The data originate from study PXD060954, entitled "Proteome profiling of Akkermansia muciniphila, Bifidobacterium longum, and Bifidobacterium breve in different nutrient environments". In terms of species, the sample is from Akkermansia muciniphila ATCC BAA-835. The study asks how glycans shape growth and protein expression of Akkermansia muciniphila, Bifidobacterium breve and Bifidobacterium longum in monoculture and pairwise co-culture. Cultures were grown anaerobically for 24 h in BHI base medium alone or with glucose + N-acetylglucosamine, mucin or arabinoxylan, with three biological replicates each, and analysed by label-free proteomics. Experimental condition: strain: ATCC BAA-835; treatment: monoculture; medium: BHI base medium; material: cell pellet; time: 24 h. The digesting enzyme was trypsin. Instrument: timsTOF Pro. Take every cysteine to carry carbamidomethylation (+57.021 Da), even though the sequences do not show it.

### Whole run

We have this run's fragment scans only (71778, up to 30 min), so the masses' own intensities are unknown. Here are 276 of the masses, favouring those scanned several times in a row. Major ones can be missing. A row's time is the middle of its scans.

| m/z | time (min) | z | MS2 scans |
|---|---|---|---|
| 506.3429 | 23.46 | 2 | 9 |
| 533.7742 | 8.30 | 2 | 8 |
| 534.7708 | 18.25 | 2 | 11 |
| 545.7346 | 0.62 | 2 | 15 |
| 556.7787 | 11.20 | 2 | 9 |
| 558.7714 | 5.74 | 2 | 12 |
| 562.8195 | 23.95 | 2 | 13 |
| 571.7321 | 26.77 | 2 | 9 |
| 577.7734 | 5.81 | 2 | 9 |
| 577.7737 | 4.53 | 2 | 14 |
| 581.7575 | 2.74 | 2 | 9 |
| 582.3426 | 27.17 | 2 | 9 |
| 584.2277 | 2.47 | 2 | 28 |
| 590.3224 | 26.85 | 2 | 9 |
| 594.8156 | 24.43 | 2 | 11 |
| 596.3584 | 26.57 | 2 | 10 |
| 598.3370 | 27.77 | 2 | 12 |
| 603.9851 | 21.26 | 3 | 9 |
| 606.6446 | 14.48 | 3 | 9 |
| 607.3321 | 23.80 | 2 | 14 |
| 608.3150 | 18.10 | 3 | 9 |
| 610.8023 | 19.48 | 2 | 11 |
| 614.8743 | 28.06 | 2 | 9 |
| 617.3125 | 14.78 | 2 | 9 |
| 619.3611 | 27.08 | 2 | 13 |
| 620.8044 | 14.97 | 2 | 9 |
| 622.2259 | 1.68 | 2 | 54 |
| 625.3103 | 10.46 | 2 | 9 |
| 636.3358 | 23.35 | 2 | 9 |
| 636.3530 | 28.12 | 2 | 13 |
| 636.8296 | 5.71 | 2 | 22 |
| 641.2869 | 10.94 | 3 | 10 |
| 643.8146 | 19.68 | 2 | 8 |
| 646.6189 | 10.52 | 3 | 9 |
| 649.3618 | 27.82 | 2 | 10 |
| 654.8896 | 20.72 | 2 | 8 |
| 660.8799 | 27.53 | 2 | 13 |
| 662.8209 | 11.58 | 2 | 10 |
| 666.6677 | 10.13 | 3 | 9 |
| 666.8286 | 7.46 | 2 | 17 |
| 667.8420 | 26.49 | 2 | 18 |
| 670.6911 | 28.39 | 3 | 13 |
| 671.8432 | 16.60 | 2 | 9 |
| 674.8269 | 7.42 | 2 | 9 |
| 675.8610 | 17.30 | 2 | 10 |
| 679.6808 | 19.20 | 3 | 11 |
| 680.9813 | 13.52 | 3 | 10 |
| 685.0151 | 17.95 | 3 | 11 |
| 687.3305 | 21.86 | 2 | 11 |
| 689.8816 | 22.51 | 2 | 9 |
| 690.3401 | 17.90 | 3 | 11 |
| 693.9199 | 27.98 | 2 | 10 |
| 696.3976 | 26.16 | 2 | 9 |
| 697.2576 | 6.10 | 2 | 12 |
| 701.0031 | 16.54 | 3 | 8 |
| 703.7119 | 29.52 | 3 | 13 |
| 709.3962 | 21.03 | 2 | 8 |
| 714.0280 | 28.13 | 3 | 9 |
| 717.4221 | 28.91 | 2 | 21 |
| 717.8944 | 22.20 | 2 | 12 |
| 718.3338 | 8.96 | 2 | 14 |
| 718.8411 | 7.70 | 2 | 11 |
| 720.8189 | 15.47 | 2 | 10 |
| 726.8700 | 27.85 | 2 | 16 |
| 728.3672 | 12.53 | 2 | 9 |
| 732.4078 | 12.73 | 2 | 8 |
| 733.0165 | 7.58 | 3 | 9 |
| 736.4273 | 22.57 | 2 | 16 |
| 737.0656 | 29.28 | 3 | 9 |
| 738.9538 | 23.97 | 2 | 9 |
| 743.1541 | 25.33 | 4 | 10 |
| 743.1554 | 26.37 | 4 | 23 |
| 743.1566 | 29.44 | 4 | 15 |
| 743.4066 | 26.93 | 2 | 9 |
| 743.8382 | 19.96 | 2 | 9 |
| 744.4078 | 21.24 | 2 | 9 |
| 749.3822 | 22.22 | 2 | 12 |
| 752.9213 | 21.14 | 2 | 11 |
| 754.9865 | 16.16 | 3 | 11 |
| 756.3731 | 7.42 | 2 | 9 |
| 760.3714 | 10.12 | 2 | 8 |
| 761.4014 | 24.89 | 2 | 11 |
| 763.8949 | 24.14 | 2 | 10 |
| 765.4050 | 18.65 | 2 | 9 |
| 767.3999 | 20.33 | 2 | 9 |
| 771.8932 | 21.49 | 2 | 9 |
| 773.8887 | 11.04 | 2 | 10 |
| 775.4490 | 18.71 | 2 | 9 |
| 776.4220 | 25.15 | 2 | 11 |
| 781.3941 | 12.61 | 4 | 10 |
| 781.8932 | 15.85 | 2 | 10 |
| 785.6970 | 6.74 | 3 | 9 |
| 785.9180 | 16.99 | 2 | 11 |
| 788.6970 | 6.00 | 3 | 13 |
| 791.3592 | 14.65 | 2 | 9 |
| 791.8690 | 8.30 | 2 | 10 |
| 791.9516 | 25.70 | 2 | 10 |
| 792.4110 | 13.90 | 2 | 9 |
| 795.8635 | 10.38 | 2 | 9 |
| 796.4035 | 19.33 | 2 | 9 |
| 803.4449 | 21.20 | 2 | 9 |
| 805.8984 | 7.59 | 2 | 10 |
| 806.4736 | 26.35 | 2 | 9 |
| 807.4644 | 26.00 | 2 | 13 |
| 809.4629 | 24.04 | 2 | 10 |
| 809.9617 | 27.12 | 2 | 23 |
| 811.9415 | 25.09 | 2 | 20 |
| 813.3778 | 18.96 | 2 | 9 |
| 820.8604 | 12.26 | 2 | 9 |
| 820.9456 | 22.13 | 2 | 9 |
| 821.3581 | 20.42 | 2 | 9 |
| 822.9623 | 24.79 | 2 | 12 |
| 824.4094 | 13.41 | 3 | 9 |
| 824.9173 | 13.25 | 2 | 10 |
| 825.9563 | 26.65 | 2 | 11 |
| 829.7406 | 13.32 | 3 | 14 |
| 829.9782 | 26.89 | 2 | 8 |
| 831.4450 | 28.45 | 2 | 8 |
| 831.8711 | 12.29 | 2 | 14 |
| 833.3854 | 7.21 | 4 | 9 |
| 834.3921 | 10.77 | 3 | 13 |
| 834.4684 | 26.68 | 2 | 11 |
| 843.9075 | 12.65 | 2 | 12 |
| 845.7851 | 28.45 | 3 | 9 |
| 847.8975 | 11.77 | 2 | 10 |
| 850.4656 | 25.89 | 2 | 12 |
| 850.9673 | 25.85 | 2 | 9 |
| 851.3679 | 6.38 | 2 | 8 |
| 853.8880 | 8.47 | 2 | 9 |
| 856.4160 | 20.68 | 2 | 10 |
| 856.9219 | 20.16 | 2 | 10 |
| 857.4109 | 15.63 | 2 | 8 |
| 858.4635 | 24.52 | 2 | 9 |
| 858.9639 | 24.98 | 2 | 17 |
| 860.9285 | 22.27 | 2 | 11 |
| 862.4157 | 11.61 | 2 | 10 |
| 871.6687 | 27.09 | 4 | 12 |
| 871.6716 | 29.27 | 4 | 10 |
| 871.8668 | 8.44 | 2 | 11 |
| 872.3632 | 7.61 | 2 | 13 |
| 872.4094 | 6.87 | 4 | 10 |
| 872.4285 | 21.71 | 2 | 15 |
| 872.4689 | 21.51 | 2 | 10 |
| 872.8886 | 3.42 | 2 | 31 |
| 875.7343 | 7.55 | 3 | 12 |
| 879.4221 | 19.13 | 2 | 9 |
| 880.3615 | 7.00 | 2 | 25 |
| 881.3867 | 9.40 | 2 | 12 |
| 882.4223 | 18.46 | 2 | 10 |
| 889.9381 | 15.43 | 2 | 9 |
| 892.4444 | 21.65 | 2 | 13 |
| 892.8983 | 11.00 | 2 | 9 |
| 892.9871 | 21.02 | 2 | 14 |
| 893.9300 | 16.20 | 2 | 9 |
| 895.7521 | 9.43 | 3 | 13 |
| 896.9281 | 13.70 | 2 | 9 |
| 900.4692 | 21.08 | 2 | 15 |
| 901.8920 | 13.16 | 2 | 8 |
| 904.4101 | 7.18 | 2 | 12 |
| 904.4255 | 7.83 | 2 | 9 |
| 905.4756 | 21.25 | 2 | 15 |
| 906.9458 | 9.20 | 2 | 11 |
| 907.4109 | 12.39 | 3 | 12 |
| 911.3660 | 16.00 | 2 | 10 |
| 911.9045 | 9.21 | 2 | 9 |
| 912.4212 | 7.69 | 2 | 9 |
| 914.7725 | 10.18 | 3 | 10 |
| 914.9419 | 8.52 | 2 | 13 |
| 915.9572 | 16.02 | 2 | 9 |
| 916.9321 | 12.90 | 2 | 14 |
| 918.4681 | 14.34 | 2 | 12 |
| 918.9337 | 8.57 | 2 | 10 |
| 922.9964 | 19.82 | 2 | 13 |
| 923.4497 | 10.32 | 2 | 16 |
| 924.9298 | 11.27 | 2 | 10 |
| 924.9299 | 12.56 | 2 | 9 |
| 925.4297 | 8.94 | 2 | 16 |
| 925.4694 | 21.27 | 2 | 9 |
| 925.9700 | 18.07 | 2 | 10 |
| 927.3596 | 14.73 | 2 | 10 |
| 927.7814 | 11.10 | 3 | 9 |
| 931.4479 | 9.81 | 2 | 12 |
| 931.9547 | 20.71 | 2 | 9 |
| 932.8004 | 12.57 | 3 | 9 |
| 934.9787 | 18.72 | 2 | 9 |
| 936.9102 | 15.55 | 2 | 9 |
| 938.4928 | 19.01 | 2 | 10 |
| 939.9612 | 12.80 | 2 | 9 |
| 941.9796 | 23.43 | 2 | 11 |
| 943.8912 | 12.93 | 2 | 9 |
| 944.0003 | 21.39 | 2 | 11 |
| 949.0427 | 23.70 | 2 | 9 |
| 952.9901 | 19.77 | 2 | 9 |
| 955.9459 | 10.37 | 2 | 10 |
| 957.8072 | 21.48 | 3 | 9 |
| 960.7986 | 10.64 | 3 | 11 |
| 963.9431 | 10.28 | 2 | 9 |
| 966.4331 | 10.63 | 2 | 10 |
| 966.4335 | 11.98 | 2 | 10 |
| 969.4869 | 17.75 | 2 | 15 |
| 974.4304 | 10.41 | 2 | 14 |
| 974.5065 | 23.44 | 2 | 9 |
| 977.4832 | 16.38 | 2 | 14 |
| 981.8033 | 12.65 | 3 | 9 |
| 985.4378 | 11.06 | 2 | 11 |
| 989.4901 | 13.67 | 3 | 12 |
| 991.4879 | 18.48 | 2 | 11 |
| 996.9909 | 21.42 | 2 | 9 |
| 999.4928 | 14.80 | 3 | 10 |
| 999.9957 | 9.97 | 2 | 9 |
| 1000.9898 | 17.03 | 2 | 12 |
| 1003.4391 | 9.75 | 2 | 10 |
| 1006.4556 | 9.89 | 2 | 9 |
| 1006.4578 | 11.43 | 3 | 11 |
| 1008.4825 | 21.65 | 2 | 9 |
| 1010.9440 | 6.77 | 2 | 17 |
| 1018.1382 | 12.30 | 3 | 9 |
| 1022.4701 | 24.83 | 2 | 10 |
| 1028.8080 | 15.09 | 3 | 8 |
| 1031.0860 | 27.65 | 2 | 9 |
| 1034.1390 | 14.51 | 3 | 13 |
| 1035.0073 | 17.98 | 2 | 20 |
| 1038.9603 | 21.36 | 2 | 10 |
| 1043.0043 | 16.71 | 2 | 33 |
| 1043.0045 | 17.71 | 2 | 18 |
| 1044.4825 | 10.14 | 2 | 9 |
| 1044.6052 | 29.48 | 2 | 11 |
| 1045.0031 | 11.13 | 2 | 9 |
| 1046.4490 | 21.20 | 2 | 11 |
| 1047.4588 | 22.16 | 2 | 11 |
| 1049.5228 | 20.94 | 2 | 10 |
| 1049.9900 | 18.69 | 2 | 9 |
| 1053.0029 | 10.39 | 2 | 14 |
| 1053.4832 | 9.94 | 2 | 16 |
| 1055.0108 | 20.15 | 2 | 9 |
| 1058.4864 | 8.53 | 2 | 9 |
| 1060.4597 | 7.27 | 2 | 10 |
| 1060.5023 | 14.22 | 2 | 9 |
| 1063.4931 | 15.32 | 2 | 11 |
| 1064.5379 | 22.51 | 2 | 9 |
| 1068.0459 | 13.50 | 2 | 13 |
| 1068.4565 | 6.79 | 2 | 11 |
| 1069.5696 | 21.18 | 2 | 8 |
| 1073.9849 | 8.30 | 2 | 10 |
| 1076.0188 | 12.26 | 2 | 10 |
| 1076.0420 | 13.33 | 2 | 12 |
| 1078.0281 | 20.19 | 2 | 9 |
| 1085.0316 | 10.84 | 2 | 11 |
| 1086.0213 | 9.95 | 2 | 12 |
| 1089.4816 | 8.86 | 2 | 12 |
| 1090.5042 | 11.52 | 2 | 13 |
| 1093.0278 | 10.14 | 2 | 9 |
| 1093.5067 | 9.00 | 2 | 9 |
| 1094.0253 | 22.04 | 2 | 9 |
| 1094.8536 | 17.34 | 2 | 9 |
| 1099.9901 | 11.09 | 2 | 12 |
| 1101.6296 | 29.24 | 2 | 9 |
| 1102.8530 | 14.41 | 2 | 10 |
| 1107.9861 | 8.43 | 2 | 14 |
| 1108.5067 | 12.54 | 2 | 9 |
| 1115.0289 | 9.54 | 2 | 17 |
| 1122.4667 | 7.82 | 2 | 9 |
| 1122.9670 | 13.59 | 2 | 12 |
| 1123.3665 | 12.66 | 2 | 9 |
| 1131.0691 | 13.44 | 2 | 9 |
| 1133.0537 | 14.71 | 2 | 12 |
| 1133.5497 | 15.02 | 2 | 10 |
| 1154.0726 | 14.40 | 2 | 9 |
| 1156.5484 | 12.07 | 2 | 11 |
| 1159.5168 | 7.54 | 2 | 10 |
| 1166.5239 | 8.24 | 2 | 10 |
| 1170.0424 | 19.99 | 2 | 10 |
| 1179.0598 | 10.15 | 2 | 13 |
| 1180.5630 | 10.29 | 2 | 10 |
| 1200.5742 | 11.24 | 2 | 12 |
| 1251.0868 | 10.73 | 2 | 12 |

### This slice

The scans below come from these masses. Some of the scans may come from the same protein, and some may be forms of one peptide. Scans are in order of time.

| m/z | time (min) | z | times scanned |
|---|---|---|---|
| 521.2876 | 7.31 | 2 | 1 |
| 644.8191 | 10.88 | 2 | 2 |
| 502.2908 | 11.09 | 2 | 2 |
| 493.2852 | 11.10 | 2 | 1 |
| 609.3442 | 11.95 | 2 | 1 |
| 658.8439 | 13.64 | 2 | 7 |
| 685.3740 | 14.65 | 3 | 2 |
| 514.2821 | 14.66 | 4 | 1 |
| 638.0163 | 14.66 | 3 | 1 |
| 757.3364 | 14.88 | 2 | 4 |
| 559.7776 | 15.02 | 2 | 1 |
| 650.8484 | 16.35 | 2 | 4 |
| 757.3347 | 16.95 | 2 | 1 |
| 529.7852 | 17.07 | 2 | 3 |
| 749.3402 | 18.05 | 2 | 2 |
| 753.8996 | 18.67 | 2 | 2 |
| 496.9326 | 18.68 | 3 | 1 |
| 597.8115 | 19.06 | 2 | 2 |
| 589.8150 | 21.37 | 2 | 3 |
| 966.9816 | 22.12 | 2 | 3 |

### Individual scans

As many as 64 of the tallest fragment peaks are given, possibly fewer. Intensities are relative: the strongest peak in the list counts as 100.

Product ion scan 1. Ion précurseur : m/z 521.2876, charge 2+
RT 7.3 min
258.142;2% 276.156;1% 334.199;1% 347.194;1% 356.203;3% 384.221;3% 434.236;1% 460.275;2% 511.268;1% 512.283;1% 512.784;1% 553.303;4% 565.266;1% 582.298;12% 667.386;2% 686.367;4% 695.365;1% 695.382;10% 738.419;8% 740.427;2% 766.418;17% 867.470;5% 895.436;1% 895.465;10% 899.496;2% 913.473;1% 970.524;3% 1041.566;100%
Candidate sequences:
#1 AAGRPELAEK (prob. 0.99)
From: GatB/YqeY domain protein (Amuc_0067, B2ULC3)
Peaks accounted for: 1041.57 precursor, 766.42 b8, 582.30 b6, 895.47 b9, 695.38 b7, 738.42 a8, 867.47 a9, 686.37 y6, 970.52 y9, 356.20 b4, 258.14 y2-H2O, 667.39 a7, 899.50 y8, 460.28 y4, 347.19 y3, 276.16 y2, 512.28 precursor-H2O^2, 512.78 precursor-NH3^2, 565.27 b6-NH3

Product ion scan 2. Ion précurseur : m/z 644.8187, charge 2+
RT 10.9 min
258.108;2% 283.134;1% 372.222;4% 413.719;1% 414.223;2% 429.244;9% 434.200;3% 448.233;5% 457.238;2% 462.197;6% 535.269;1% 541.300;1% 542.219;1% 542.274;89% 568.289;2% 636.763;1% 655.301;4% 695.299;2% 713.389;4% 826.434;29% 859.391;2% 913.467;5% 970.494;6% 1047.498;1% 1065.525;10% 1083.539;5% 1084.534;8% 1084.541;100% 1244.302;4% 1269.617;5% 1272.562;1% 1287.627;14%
Candidate sequences: no reliable match

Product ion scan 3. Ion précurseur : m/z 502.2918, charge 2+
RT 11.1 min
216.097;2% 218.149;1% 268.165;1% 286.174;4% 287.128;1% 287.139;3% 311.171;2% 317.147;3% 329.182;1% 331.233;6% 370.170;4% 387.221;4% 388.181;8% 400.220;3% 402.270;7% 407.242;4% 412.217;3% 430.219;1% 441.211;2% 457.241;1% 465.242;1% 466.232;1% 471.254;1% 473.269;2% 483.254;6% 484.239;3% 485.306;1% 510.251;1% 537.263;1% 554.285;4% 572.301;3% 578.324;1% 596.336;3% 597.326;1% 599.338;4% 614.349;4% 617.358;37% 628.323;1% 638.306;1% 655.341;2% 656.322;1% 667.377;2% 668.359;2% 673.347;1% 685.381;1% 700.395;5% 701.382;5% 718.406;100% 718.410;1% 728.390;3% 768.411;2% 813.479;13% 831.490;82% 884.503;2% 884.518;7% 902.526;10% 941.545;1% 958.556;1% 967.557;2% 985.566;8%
Candidate sequences:
#1 TALTNTAIAK (prob. 0.99)
From: GatB/YqeY domain protein (Amuc_0067, B2ULC3)
Peaks accounted for: 831.49 y8, 617.36 y6, 813.48 y8-H2O, 902.53 y9, 388.18 int(TNTA), 884.52 y9-H2O, 402.27 y4, 483.25 b5-H2O, 331.23 y3, 700.40 y7-H2O, 701.38 y7-NH3, 286.17 b3, 387.22 b4, 407.24 y8-H2O^2, 484.24 b5-NH3, 400.22 int(ALTN), 655.34 b7-H2O, 311.17 int(LTN-H2O), 216.10 int(TN), 329.18 int(LTN), 485.31 y5-H2O, 218.15 y2, 656.32 b7-NH3, 718.41 y7, 673.35 b7, 268.17 b3-H2O

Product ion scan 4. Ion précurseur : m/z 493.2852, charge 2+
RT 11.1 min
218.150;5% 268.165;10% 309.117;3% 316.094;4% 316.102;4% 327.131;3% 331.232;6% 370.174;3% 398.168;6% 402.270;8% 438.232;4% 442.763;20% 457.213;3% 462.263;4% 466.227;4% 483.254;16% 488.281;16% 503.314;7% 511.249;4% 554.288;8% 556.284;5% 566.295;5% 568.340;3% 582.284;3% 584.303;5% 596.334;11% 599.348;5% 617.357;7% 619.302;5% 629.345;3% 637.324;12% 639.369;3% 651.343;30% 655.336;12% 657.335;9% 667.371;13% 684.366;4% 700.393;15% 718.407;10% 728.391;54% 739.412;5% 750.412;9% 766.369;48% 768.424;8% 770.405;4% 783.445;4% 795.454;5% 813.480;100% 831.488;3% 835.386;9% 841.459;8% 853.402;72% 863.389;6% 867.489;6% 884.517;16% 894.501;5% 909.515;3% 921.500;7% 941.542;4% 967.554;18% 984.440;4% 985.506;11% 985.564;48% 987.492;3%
Candidate sequences: unassigned

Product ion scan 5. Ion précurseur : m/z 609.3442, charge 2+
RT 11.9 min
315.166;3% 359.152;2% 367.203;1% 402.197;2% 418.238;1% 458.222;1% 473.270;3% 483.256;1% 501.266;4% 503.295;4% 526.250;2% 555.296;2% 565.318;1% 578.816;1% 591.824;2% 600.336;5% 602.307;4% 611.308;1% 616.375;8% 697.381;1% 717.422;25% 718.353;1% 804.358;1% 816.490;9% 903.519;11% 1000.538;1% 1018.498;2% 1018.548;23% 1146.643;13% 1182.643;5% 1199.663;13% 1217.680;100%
Candidate sequences:
#1 AKDSVTLNTLR (prob. 0.99)
From: GatB/YqeY domain protein (Amuc_0067, B2ULC3)
Peaks accounted for: 1217.68 precursor, 717.42 y6, 1018.55 y9, 1146.64 y10, 903.52 y8, 816.49 y7, 616.38 y5, 600.34 precursor-H2O^2, 501.27 b5, 503.30 y4, 602.31 b6, 315.17 b3, 473.27 a5, 402.20 b4, 565.32 y10-NH3^2, 483.26 b5-H2O, 1000.54 y9-H2O, 697.38 b7-H2O

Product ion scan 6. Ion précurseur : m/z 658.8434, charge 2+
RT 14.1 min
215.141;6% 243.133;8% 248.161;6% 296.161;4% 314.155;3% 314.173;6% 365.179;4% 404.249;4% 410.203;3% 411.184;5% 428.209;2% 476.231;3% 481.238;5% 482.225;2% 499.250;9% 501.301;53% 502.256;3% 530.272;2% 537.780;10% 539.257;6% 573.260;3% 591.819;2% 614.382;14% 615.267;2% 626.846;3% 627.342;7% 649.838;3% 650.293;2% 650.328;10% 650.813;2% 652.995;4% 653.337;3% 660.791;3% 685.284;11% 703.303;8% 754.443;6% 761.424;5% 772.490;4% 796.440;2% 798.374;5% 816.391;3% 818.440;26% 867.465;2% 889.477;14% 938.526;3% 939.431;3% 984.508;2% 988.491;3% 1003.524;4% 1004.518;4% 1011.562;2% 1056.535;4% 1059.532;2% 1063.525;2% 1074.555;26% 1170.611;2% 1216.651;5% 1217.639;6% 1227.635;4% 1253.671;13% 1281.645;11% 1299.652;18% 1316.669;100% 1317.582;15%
Candidate sequences:
#1 ELANAGM(ox)IPGVTK (prob. 0.99)
From: Small ribosomal subunit protein uS14 (rpsN, B2UP25)
Peaks accounted for: 501.30 y5, 818.44 y8, 1074.56 y11, 889.48 y9, 614.38 y6, 685.28 b7-H2O, 537.78 y11^2, 650.33 precursor-NH3^2, 499.25 b5, 703.30 b7, 243.13 b2, 248.16 y2, 754.44 y8-CH4SO, 215.14 a2, 314.17 b3, 481.24 b5-H2O, 761.42 y7, 798.37 b8-H2O, 411.18 b4-NH3, 1003.52 y10, 1056.54 y11-H2O, 404.25 y4, 296.16 b3-H2O, 626.85 precursor-CH4SO^2, 816.39 b8, 502.26 y10^2, 410.20 b4-H2O, 649.84 precursor-H2O^2, 1170.61 y12-NH3, 428.21 b4, 482.23 b5-NH3

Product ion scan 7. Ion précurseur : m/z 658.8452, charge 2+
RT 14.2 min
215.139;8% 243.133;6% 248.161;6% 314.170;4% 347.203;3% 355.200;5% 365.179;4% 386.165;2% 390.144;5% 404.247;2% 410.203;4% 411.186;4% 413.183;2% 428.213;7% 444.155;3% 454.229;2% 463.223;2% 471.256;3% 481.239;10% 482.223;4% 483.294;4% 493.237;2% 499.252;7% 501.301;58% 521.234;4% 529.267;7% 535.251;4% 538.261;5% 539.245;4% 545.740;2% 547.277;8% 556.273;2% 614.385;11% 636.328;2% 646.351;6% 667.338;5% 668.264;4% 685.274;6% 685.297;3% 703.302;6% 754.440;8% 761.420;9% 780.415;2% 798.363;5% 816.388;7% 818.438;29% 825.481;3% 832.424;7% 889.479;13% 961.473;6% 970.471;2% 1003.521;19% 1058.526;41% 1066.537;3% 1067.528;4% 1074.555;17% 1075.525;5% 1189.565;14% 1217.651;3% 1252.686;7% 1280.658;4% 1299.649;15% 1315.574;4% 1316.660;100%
Same precursor as scan 6 and at about the same time. The peaks in common include scan 6's y4, y5, y6, y7, y8, y9, y10 and y11.
Candidate sequences:
#1 ELANAGM(ox)IPGVTK (prob. 0.99)
From: Small ribosomal subunit protein uS14 (rpsN, B2UP25)
Peaks accounted for: 501.30 y5, 818.44 y8, 1003.52 y10, 1074.56 y11, 889.48 y9, 614.39 y6, 481.24 b5-H2O, 761.42 y7, 754.44 y8-CH4SO, 215.14 a2, 428.21 b4, 816.39 b8, 529.27 y11-NH3^2, 499.25 b5, 248.16 y2, 703.30 b7, 243.13 b2, 390.14 int(NAGM(ox)), 538.26 b6-H2O, 410.20 b4-H2O, 314.17 b3, 483.29 y5-H2O, 411.19 b4-NH3, 539.25 b6-NH3, 482.22 b5-NH3, 685.30 b7-H2O, 471.26 a5, 825.48 y9-CH4SO, 404.25 y4, 556.27 b6, 970.47 b10

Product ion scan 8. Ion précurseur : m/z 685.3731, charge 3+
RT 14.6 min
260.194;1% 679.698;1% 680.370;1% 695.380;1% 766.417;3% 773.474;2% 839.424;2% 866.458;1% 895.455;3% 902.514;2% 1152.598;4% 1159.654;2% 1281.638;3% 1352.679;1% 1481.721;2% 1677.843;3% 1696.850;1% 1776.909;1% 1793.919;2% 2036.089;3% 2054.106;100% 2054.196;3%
Compared with scan 1, the neutral mass is about 1012.54 Da heavier. Shared peaks include scan 1's b7, b8 and b9.
Candidate sequences:
#1 AAGRPELAEKEEAEITVLK (prob. 0.90)
From: GatB/YqeY domain protein (Amuc_0067, B2ULC3)
Peaks accounted for: 2054.11 precursor, 1152.60 b11, 766.42 b8, 895.46 b9, 1677.84 b16-H2O, 1281.64 b12, 1159.65 y10, 1481.72 b14, 902.51 y8, 773.47 y7, 839.42 b16-H2O^2, 679.70 precursor-NH3^3, 1776.91 b17-H2O, 695.38 b7, 260.19 y2, 1352.68 b13, 680.37 y12^2

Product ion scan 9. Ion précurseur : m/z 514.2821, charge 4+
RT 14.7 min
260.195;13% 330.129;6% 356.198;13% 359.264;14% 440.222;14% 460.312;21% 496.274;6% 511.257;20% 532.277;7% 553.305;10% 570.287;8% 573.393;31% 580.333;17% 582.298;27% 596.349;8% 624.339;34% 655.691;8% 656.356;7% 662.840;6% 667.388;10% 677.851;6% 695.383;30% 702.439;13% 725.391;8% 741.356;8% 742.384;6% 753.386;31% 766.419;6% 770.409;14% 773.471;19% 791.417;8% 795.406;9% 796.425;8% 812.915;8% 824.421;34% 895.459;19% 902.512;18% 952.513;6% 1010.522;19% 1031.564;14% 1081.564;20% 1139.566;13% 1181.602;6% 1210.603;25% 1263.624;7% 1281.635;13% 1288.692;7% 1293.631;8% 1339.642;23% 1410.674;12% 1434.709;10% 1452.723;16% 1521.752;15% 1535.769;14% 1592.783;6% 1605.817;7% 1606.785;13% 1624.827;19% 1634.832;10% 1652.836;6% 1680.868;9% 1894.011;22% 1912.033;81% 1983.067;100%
The same neutral mass as scan 8, in a different charge state and at about the same time. The peaks in common include that scan's b7, b8, b9, b12, y2, y7 and y8.
Candidate sequences:
#1 AAGRPELAEKEEAEITVLK (prob. 0.99)
From: GatB/YqeY domain protein (Amuc_0067, B2ULC3)
Peaks accounted for: 1983.07 y18, 1912.03 y17, 573.39 y5, 695.38 b7, 582.30 b6, 1894.01 y17-H2O, 460.31 y4, 773.47 y7, 895.46 b9, 902.51 y8, 580.33 y10^2, 359.26 y3, 440.22 int(GRPE), 1031.56 y9, 1281.64 b12, 260.20 y2, 356.20 b4, 702.44 y6, 667.39 a7, 741.36 b14^2, 532.28 b15^3, 1263.62 b12-H2O, 1288.69 y11, 330.13 int(EEA), 766.42 b8

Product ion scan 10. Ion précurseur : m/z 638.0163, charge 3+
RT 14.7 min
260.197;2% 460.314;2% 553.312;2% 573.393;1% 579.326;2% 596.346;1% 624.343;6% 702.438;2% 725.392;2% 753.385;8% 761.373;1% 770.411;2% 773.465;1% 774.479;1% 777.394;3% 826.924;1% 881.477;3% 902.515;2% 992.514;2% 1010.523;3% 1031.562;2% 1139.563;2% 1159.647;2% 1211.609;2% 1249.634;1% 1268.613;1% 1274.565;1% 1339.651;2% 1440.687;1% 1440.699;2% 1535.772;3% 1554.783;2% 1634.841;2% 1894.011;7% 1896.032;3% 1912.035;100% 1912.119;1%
Relative to scan 8, this peptide measures about 142.07 Da lighter. The peaks in common include scan 8's y2, y7, y8 and y10. Moved by the same mass: that scan's b7 to 553.31 (b5 here), b8 to 624.34 (b6 here), b9 to 753.39 (b7 here), b11 to 1010.52 (b9 here), b12 to 1139.56 (b10 here).
Candidate sequences:
#1 GRPELAEKEEAEITVLK (prob. 0.99)
From: GatB/YqeY domain protein (Amuc_0067, B2ULC3)
Peaks accounted for: 1912.04 precursor, 753.39 b7, 624.34 b6, 777.39 b14^2, 1010.52 b9, 1535.77 b14-H2O, 881.48 b8, 992.51 b9-H2O, 1159.65 y10, 260.20 y2, 1339.65 b12, 702.44 y6, 460.31 y4, 725.39 a7, 553.31 b5, 1139.56 b10, 902.52 y8, 1031.56 y9, 1634.84 b15-H2O, 573.39 y5, 596.35 a6, 773.47 y7, 826.92 b15^2

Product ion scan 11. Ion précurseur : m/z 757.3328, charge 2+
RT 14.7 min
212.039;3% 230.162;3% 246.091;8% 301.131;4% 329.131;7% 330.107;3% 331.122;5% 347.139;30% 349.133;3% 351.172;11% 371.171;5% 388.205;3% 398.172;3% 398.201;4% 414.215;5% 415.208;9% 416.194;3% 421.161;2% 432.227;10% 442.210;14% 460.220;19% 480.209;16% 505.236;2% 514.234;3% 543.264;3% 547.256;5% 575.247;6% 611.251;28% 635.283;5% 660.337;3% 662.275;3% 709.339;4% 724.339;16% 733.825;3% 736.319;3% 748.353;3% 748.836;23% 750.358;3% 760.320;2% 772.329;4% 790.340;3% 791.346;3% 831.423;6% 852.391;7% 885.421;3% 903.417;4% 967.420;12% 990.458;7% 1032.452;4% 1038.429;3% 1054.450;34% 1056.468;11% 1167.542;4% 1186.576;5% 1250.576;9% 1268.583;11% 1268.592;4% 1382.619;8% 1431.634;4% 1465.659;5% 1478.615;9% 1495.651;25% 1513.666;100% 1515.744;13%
Candidate sequences:
#1 MNTISDQIMEGM(ox)K (prob. 0.99)
From: GatB/YqeY domain protein (Amuc_0067, B2ULC3)
Peaks accounted for: 1513.67 precursor, 1054.45 y9, 347.14 b3, 611.25 y5, 748.84 precursor-NH3^2, 460.22 b4, 724.34 y6, 480.21 y4, 442.21 b4-H2O, 967.42 y8, 1268.58 y11, 351.17 y3, 432.23 a4, 1250.58 y11-H2O, 246.09 b2, 1382.62 y12, 852.39 y7, 990.46 y9-CH4SO, 329.13 b3-H2O, 547.26 b5, 331.12 int(SDQ), 1167.54 y10, 903.42 b8, 772.33 b7-H2O, 330.11 b3-NH3, 662.28 b6, 790.34 b7, 885.42 b8-H2O, 660.34 y6-CH4SO

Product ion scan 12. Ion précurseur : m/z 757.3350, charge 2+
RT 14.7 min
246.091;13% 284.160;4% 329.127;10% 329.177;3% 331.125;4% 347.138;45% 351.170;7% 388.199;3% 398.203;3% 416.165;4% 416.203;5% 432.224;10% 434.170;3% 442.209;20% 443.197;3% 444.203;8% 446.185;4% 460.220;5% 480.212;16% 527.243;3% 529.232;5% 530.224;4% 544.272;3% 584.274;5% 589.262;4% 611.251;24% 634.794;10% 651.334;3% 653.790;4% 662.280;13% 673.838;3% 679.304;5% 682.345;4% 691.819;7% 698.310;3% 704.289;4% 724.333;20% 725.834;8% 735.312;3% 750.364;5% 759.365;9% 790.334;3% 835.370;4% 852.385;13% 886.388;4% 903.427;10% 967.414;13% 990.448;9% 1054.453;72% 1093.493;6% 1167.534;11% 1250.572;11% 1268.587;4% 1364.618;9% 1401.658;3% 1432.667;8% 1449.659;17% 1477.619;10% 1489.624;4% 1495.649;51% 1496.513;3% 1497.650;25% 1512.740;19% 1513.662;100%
The same precursor as scan 11 and at about the same time. Shared peaks include that scan's y4, y5, y6, y7, y8, y9, y10 and y11.
Candidate sequences:
#1 MNTISDQIMEGM(ox)K (prob. 0.99)
From: GatB/YqeY domain protein (Amuc_0067, B2ULC3)
Peaks accounted for: 1513.66 precursor, 1054.45 y9, 347.14 b3, 611.25 y5, 442.21 b4-H2O, 724.33 y6, 480.21 y4, 967.41 y8, 852.39 y7, 246.09 b2, 662.28 b6, 1250.57 y11-H2O, 1167.53 y10, 432.22 a4, 329.13 b3-H2O, 634.79 y11^2, 903.43 b8, 1364.62 y12-H2O, 990.45 y9-CH4SO, 691.82 y12^2, 351.17 y3, 460.22 b4, 584.27 y10^2, 530.22 b5-NH3, 886.39 b8-NH3, 331.13 int(SDQ), 835.37 y7-NH3, 1268.59 y11, 790.33 b7, 443.20 b4-NH3

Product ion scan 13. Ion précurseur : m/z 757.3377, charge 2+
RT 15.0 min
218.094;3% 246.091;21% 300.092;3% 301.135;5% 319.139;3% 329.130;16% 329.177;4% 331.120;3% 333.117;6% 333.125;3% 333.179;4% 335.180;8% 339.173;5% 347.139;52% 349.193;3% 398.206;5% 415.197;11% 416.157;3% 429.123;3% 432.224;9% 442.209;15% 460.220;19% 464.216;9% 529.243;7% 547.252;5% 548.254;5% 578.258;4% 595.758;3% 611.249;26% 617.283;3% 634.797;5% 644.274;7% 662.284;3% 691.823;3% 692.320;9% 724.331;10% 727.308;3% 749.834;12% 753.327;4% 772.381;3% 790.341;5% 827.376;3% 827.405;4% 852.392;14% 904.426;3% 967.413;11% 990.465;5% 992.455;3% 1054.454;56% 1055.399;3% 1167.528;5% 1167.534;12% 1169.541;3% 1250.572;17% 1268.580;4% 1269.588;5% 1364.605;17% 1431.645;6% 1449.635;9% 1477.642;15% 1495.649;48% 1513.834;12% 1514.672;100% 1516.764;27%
The same precursor as scan 12 and at about the same time. A modification may sit on another residue here, which would move the fragments between the two sites. The peaks in common include scan 12's y6, y7, y8, y9, y10, y11, y11^2 and y12^2.
Candidate sequences:
#1 MNTISDQIM(ox)EGMK (prob. 0.99)
From: GatB/YqeY domain protein (Amuc_0067, B2ULC3)
Peaks accounted for: 1054.45 y9, 347.14 b3, 611.25 y5, 246.09 b2, 460.22 b4, 1364.61 y12-H2O, 1250.57 y11-H2O, 329.13 b3-H2O, 442.21 b4-H2O, 852.39 y7, 1167.53 y10, 967.41 y8, 724.33 y6, 464.22 y4, 432.22 a4, 335.18 y3, 529.24 b5-H2O, 644.27 b6-H2O, 634.80 y11^2, 790.34 b7, 1269.59 y11 13C, 547.25 b5, 1268.58 y11, 218.09 a2, 691.82 y12^2, 319.14 a3, 662.28 b6

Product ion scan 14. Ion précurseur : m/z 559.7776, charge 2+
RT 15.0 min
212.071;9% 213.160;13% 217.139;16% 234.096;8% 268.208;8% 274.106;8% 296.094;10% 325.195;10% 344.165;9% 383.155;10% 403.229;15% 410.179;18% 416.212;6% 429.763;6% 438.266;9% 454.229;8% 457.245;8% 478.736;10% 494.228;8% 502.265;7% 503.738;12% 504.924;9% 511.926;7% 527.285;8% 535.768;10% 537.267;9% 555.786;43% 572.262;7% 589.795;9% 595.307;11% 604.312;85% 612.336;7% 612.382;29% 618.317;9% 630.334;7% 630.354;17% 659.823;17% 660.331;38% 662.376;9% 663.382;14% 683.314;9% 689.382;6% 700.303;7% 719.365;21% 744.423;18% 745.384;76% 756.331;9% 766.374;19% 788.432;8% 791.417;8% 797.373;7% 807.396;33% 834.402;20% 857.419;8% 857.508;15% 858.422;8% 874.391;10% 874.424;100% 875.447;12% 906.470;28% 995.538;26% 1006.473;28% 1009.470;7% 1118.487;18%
Candidate sequences: none found

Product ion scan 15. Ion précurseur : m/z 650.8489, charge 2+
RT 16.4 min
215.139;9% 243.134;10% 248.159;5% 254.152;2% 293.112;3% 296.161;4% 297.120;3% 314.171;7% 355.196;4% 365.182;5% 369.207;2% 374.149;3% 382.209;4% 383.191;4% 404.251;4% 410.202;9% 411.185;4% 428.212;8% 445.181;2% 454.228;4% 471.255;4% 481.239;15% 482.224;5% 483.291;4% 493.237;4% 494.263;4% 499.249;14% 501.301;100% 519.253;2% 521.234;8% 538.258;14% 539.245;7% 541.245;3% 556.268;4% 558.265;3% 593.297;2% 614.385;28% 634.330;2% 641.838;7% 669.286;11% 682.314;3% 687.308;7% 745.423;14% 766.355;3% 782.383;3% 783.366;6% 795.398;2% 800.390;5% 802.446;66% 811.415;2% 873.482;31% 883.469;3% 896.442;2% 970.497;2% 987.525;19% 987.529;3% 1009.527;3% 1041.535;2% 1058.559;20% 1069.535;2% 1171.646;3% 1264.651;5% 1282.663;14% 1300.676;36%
Compared with scan 6, this peptide measures about 15.99 Da lighter. Recurring here: that scan's b2, b3, b4, b5, y2, y4, y5 and y6. Moved by the same mass: scan 6's b7 to 687.31, b8 to 800.39, y7 to 745.42, y8 to 802.45, y9 to 873.48.
Candidate sequences:
#1 ELANAGMIPGVTK (prob. 0.99)
From: Small ribosomal subunit protein uS14 (rpsN, B2UP25)
Peaks accounted for: 501.30 y5, 802.45 y8, 873.48 y9, 614.39 y6, 1058.56 y11, 481.24 b5-H2O, 499.25 b5, 538.26 b6-H2O, 745.42 y7, 243.13 b2, 215.14 a2, 410.20 b4-H2O, 428.21 b4, 641.84 precursor-H2O^2, 687.31 b7, 539.25 b6-NH3, 314.17 b3, 783.37 b8-NH3, 482.22 b5-NH3, 248.16 y2, 800.39 b8, 494.26 y10^2, 483.29 y5-H2O, 411.19 b4-NH3, 471.26 a5, 556.27 b6, 404.25 y4, 296.16 b3-H2O, 355.20 int(PGVT), 374.15 int(NAGM), 782.38 b8-H2O, 1171.65 y12, 987.53 y10, 1041.54 y11-NH3, 970.50 y10-NH3
Probable second peptide in the scan: YELTLYQDTR (2+), giving 293.11 b2, 519.25 y4, 682.31 y5, 795.40 y6, 896.44 y7, 1009.53 y8

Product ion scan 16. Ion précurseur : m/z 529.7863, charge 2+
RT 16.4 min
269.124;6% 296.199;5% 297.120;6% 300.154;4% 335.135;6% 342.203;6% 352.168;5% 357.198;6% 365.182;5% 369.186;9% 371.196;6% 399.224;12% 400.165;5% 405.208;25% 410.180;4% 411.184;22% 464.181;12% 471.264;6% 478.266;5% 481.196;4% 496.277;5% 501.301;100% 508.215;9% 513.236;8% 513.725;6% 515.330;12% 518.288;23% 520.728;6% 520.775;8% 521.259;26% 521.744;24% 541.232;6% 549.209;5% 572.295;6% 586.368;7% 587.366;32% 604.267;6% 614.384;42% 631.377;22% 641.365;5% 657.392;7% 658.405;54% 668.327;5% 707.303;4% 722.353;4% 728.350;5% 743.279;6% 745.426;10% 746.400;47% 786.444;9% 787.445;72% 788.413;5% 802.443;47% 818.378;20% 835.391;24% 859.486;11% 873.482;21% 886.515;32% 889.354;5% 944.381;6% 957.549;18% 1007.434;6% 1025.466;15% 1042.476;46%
Relative to scan 15, this peptide measures about 242.13 Da lighter. Shared peaks include scan 15's y5, y6, y7, y8 and y9.
Candidate sequences:
#1 ANAGMIPGVTK (prob. 0.99)
From: Small ribosomal subunit protein uS14 (rpsN, B2UP25)
Peaks accounted for: 501.30 y5, 802.44 y8, 614.38 y6, 873.48 y9, 745.43 y7, 520.78 precursor-H2O^2, 297.12 b4-NH3

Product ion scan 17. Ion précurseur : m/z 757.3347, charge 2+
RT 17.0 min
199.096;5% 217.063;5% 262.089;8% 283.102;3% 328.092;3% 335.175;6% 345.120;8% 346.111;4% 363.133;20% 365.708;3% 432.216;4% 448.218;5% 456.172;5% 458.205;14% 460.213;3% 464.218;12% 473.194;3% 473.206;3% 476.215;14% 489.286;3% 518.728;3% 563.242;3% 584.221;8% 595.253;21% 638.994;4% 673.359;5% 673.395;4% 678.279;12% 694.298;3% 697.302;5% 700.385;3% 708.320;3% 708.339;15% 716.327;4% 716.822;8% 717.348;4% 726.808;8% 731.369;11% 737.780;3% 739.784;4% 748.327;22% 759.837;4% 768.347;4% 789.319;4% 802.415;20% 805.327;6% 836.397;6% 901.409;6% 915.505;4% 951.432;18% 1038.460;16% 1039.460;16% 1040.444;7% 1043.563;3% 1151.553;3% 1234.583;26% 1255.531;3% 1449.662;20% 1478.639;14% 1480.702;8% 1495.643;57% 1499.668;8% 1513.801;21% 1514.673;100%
Candidate sequences:
#1 M(ox)NTISDQIMEGMK (prob. 0.99)
From: GatB/YqeY domain protein (Amuc_0067, B2ULC3)
Peaks accounted for: 1234.58 y11-H2O, 748.33 precursor-H2O^2, 595.25 y5, 363.13 b3, 951.43 y8, 1039.46 y9 13C, 1038.46 y9, 708.34 y6, 476.22 b4, 458.21 b4-H2O, 678.28 b6, 464.22 y4, 345.12 b3-H2O, 262.09 b2, 335.18 y3, 836.40 y7, 901.41 b8-H2O, 346.11 b3-NH3, 789.32 b7-NH3, 1151.55 y10, 563.24 b5

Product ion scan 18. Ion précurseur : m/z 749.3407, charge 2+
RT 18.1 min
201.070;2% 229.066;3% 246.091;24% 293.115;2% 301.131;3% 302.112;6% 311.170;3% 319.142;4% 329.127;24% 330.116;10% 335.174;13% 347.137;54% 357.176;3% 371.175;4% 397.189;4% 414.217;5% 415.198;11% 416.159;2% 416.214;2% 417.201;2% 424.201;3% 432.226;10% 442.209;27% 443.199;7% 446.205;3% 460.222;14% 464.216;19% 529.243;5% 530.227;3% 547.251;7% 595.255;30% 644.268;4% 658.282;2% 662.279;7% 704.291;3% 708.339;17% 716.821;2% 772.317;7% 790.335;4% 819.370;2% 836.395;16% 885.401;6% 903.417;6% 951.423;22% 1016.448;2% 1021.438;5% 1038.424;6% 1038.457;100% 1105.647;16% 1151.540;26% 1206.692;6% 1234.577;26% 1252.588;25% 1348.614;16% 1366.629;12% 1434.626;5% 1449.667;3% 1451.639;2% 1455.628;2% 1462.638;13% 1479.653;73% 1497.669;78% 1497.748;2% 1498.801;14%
Compared with scan 11, the neutral mass is about 15.98 Da lighter. The peaks in common include scan 11's b2, b3, b4, b5, b6, b7 and b8. Shifted by that mass: that scan's y4 to 464.22, y5 to 595.26, y6 to 708.34, y7 to 836.40, y8 to 951.42.
Candidate sequences:
#1 MNTISDQIMEGMK (prob. 0.99)
From: GatB/YqeY domain protein (Amuc_0067, B2ULC3)
Peaks accounted for: 1038.46 y9, 1497.67 precursor, 347.14 b3, 595.26 y5, 442.21 b4-H2O, 1234.58 y11-H2O, 1151.54 y10, 1252.59 y11, 246.09 b2, 329.13 b3-H2O, 951.42 y8, 464.22 y4, 708.34 y6, 1348.61 y12-H2O, 836.40 y7, 460.22 b4, 335.17 y3, 1366.63 y12, 432.23 a4, 547.25 b5, 443.20 b4-NH3, 662.28 b6, 903.42 b8, 1021.44 y9-NH3, 529.24 b5-H2O, 790.34 b7, 644.27 b6-H2O, 319.14 a3, 229.07 b2-NH3, 357.18 int(DQI), 446.21 y4-H2O, 530.23 b5-NH3, 819.37 y7-NH3, 1016.45 b9-H2O, 416.21 int(NTIS)

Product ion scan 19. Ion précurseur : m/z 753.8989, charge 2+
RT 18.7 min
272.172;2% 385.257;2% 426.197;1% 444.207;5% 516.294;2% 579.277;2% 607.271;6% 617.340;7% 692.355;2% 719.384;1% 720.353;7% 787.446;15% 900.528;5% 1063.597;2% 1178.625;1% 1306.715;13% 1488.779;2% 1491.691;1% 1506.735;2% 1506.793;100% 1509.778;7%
Candidate sequences:
#1 AEKDYIGLTMLPR (prob. 0.99)
From: Small ribosomal subunit protein uS14 (rpsN, B2UP25)
Peaks accounted for: 1506.79 precursor, 787.45 y7, 1306.72 y11, 720.35 b6, 617.34 y5, 607.27 b5, 444.21 b4, 900.53 y8, 1063.60 y9, 692.36 a6, 516.29 y4, 385.26 y3, 579.28 a5, 272.17 y2, 1178.63 y10, 426.20 b4-H2O

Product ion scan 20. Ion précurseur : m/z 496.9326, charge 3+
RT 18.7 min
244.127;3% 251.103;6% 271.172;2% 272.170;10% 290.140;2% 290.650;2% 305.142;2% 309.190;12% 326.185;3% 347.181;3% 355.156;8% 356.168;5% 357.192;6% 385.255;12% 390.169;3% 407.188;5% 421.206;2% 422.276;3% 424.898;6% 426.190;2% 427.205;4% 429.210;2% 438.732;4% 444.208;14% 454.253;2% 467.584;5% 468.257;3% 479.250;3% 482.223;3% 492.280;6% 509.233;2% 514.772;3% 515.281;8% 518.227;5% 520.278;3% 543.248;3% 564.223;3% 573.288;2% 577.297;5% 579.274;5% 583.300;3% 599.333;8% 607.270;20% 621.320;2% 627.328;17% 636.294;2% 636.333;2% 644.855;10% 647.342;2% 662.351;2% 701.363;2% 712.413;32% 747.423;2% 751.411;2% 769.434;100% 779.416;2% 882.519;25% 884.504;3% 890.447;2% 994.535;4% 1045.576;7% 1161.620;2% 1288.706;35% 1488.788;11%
Relative to scan 19, the neutral mass is about 18.01 Da lighter. Shared peaks include that scan's b4, b5, y2 and y3. Moved by the same mass: that scan's y5 to 599.33, y7 to 769.43, y8 to 882.52, y9 to 1045.58, y11 to 1288.71.
Candidate sequences:
#1 AEKDYIGLT(-h2o)MLPR (prob. 0.85)
#2 something unlisted (prob. 0.15)
From: Small ribosomal subunit protein uS14 (rpsN, B2UP25)
Peaks accounted for: 769.43 y7, 1288.71 y11, 712.41 y6, 882.52 y8, 607.27 b5, 444.21 b4, 385.26 y3, 1488.79 precursor, 644.86 y11^2, 272.17 y2, 599.33 y5, 1045.58 y9, 407.19 int(KDY), 579.27 a5, 520.28 int(KDYI), 244.13 int(KD), 636.33 y11-NH3^2, 890.45 b8

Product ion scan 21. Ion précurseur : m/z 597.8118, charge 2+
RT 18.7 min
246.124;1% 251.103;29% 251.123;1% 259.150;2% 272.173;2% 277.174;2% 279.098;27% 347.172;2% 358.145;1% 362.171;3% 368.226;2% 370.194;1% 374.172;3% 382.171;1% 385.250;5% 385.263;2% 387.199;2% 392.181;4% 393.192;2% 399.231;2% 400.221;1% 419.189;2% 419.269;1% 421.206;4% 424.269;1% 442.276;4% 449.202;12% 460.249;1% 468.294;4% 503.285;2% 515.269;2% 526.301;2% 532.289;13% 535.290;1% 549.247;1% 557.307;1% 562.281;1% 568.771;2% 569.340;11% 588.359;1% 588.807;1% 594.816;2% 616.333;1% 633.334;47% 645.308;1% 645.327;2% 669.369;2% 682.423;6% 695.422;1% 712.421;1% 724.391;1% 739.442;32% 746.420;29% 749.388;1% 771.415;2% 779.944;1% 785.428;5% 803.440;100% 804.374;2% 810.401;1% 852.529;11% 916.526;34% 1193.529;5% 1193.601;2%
Candidate sequences:
#1 DYIGLTM(ox)LPR (prob. 0.99)
From: Small ribosomal subunit protein uS14 (rpsN, B2UP25)
Peaks accounted for: 803.44 y7, 633.33 y5, 916.53 y8, 739.44 y7-CH4SO, 251.10 a2, 746.42 y6, 279.10 b2, 532.29 y4, 449.20 b4, 569.34 y5-CH4SO, 852.53 y8-CH4SO, 682.42 y6-CH4SO, 385.25 y3, 785.43 y7-H2O, 392.18 b3, 421.21 a4, 468.29 y4-CH4SO, 374.17 b3-H2O, 362.17 int(LTM(ox)), 645.33 b6-H2O, 515.27 y4-NH3, 272.17 y2, 368.23 y3-NH3, 562.28 b5, 588.81 precursor-H2O^2

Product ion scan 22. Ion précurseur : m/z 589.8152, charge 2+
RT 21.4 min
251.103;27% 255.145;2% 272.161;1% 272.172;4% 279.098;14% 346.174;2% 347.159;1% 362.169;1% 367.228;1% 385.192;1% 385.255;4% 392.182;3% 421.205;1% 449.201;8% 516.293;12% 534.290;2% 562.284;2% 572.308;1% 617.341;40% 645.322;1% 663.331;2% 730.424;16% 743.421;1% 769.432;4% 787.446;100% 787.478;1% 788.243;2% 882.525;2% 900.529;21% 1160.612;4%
Against scan 21, the neutral mass is about 15.99 Da lighter. Shared peaks include scan 21's b2, b3, b4, b5, y2 and y3. Shifted by that mass: scan 21's y4 to 516.29, y5 to 617.34, y6 to 730.42, y7 to 787.45, y8 to 900.53.
Candidate sequences:
#1 DYIGLTMLPR (prob. 0.99)
From: Small ribosomal subunit protein uS14 (rpsN, B2UP25)
Peaks accounted for: 787.45 y7, 617.34 y5, 251.10 a2, 900.53 y8, 730.42 y6, 279.10 b2, 516.29 y4, 449.20 b4, 385.26 y3, 272.17 y2, 769.43 y7-H2O, 392.18 b3, 534.29 a5, 562.28 b5, 255.15 y2-NH3, 882.53 y8-H2O, 663.33 b6, 645.32 b6-H2O, 272.16 int(GLT), 421.21 a4

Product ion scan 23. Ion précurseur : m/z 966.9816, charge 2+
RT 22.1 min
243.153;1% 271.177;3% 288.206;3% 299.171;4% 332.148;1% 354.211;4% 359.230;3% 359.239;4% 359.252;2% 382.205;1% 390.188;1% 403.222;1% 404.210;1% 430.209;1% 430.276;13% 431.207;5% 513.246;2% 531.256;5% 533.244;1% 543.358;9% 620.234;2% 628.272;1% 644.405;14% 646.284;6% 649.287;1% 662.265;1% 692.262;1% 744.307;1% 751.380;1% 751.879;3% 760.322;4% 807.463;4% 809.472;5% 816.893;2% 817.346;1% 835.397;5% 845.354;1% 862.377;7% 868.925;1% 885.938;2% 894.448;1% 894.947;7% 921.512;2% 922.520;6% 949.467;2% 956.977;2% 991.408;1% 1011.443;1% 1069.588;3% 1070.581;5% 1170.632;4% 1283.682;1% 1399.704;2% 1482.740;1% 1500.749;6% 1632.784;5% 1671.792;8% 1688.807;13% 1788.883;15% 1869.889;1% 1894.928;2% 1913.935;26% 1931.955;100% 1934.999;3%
Candidate sequences: none found

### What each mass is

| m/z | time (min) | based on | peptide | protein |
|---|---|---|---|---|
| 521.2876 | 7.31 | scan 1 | AAGRPELAEK | GatB/YqeY domain protein (B2ULC3) |
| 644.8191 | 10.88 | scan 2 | unassigned | - |
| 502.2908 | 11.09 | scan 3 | TALTNTAIAK | GatB/YqeY domain protein (B2ULC3) |
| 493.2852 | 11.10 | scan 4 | unassigned | - |
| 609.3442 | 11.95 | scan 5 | AKDSVTLNTLR | GatB/YqeY domain protein (B2ULC3) |
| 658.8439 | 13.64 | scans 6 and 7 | ELANAGM(ox)IPGVTK | rpsN |
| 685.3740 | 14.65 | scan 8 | AAGRPELAEKEEAEITVLK | GatB/YqeY domain protein (B2ULC3) |
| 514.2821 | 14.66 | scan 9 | AAGRPELAEKEEAEITVLK | GatB/YqeY domain protein (B2ULC3) |
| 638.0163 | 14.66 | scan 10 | GRPELAEKEEAEITVLK | GatB/YqeY domain protein (B2ULC3) |
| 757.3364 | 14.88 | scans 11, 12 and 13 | MNTISDQIMEGM(ox)K | GatB/YqeY domain protein (B2ULC3) |
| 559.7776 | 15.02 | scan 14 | unassigned | - |
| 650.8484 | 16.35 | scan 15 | ELANAGMIPGVTK | rpsN |
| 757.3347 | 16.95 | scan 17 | M(ox)NTISDQIMEGMK | GatB/YqeY domain protein (B2ULC3) |
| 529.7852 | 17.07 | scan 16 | ANAGMIPGVTK | rpsN |
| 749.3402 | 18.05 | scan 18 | MNTISDQIMEGMK | GatB/YqeY domain protein (B2ULC3) |
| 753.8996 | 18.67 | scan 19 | AEKDYIGLTMLPR | rpsN |
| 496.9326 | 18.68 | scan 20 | AEKDYIGLT(-h2o)MLPR | rpsN |
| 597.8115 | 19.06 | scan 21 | DYIGLTM(ox)LPR | rpsN |
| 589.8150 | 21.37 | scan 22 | DYIGLTMLPR | rpsN |
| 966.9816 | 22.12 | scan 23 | unassigned | - |

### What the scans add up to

- Scans 1, 3, 5, 8, 9, 10, 11, 12, 13, 17 and 18: 6 peptides of GatB/YqeY domain protein (Amuc_0067, B2ULC3). These scans cover residues 8-20, 25-35, 39-48 and 80-98 of its 158 residues.
- Scans 6, 7, 15, 16, 19, 20, 21 and 22: 4 peptides of Small ribosomal subunit protein uS14 (rpsN, B2UP25). These scans cover residues 29-41 and 74-86 of its 89 residues.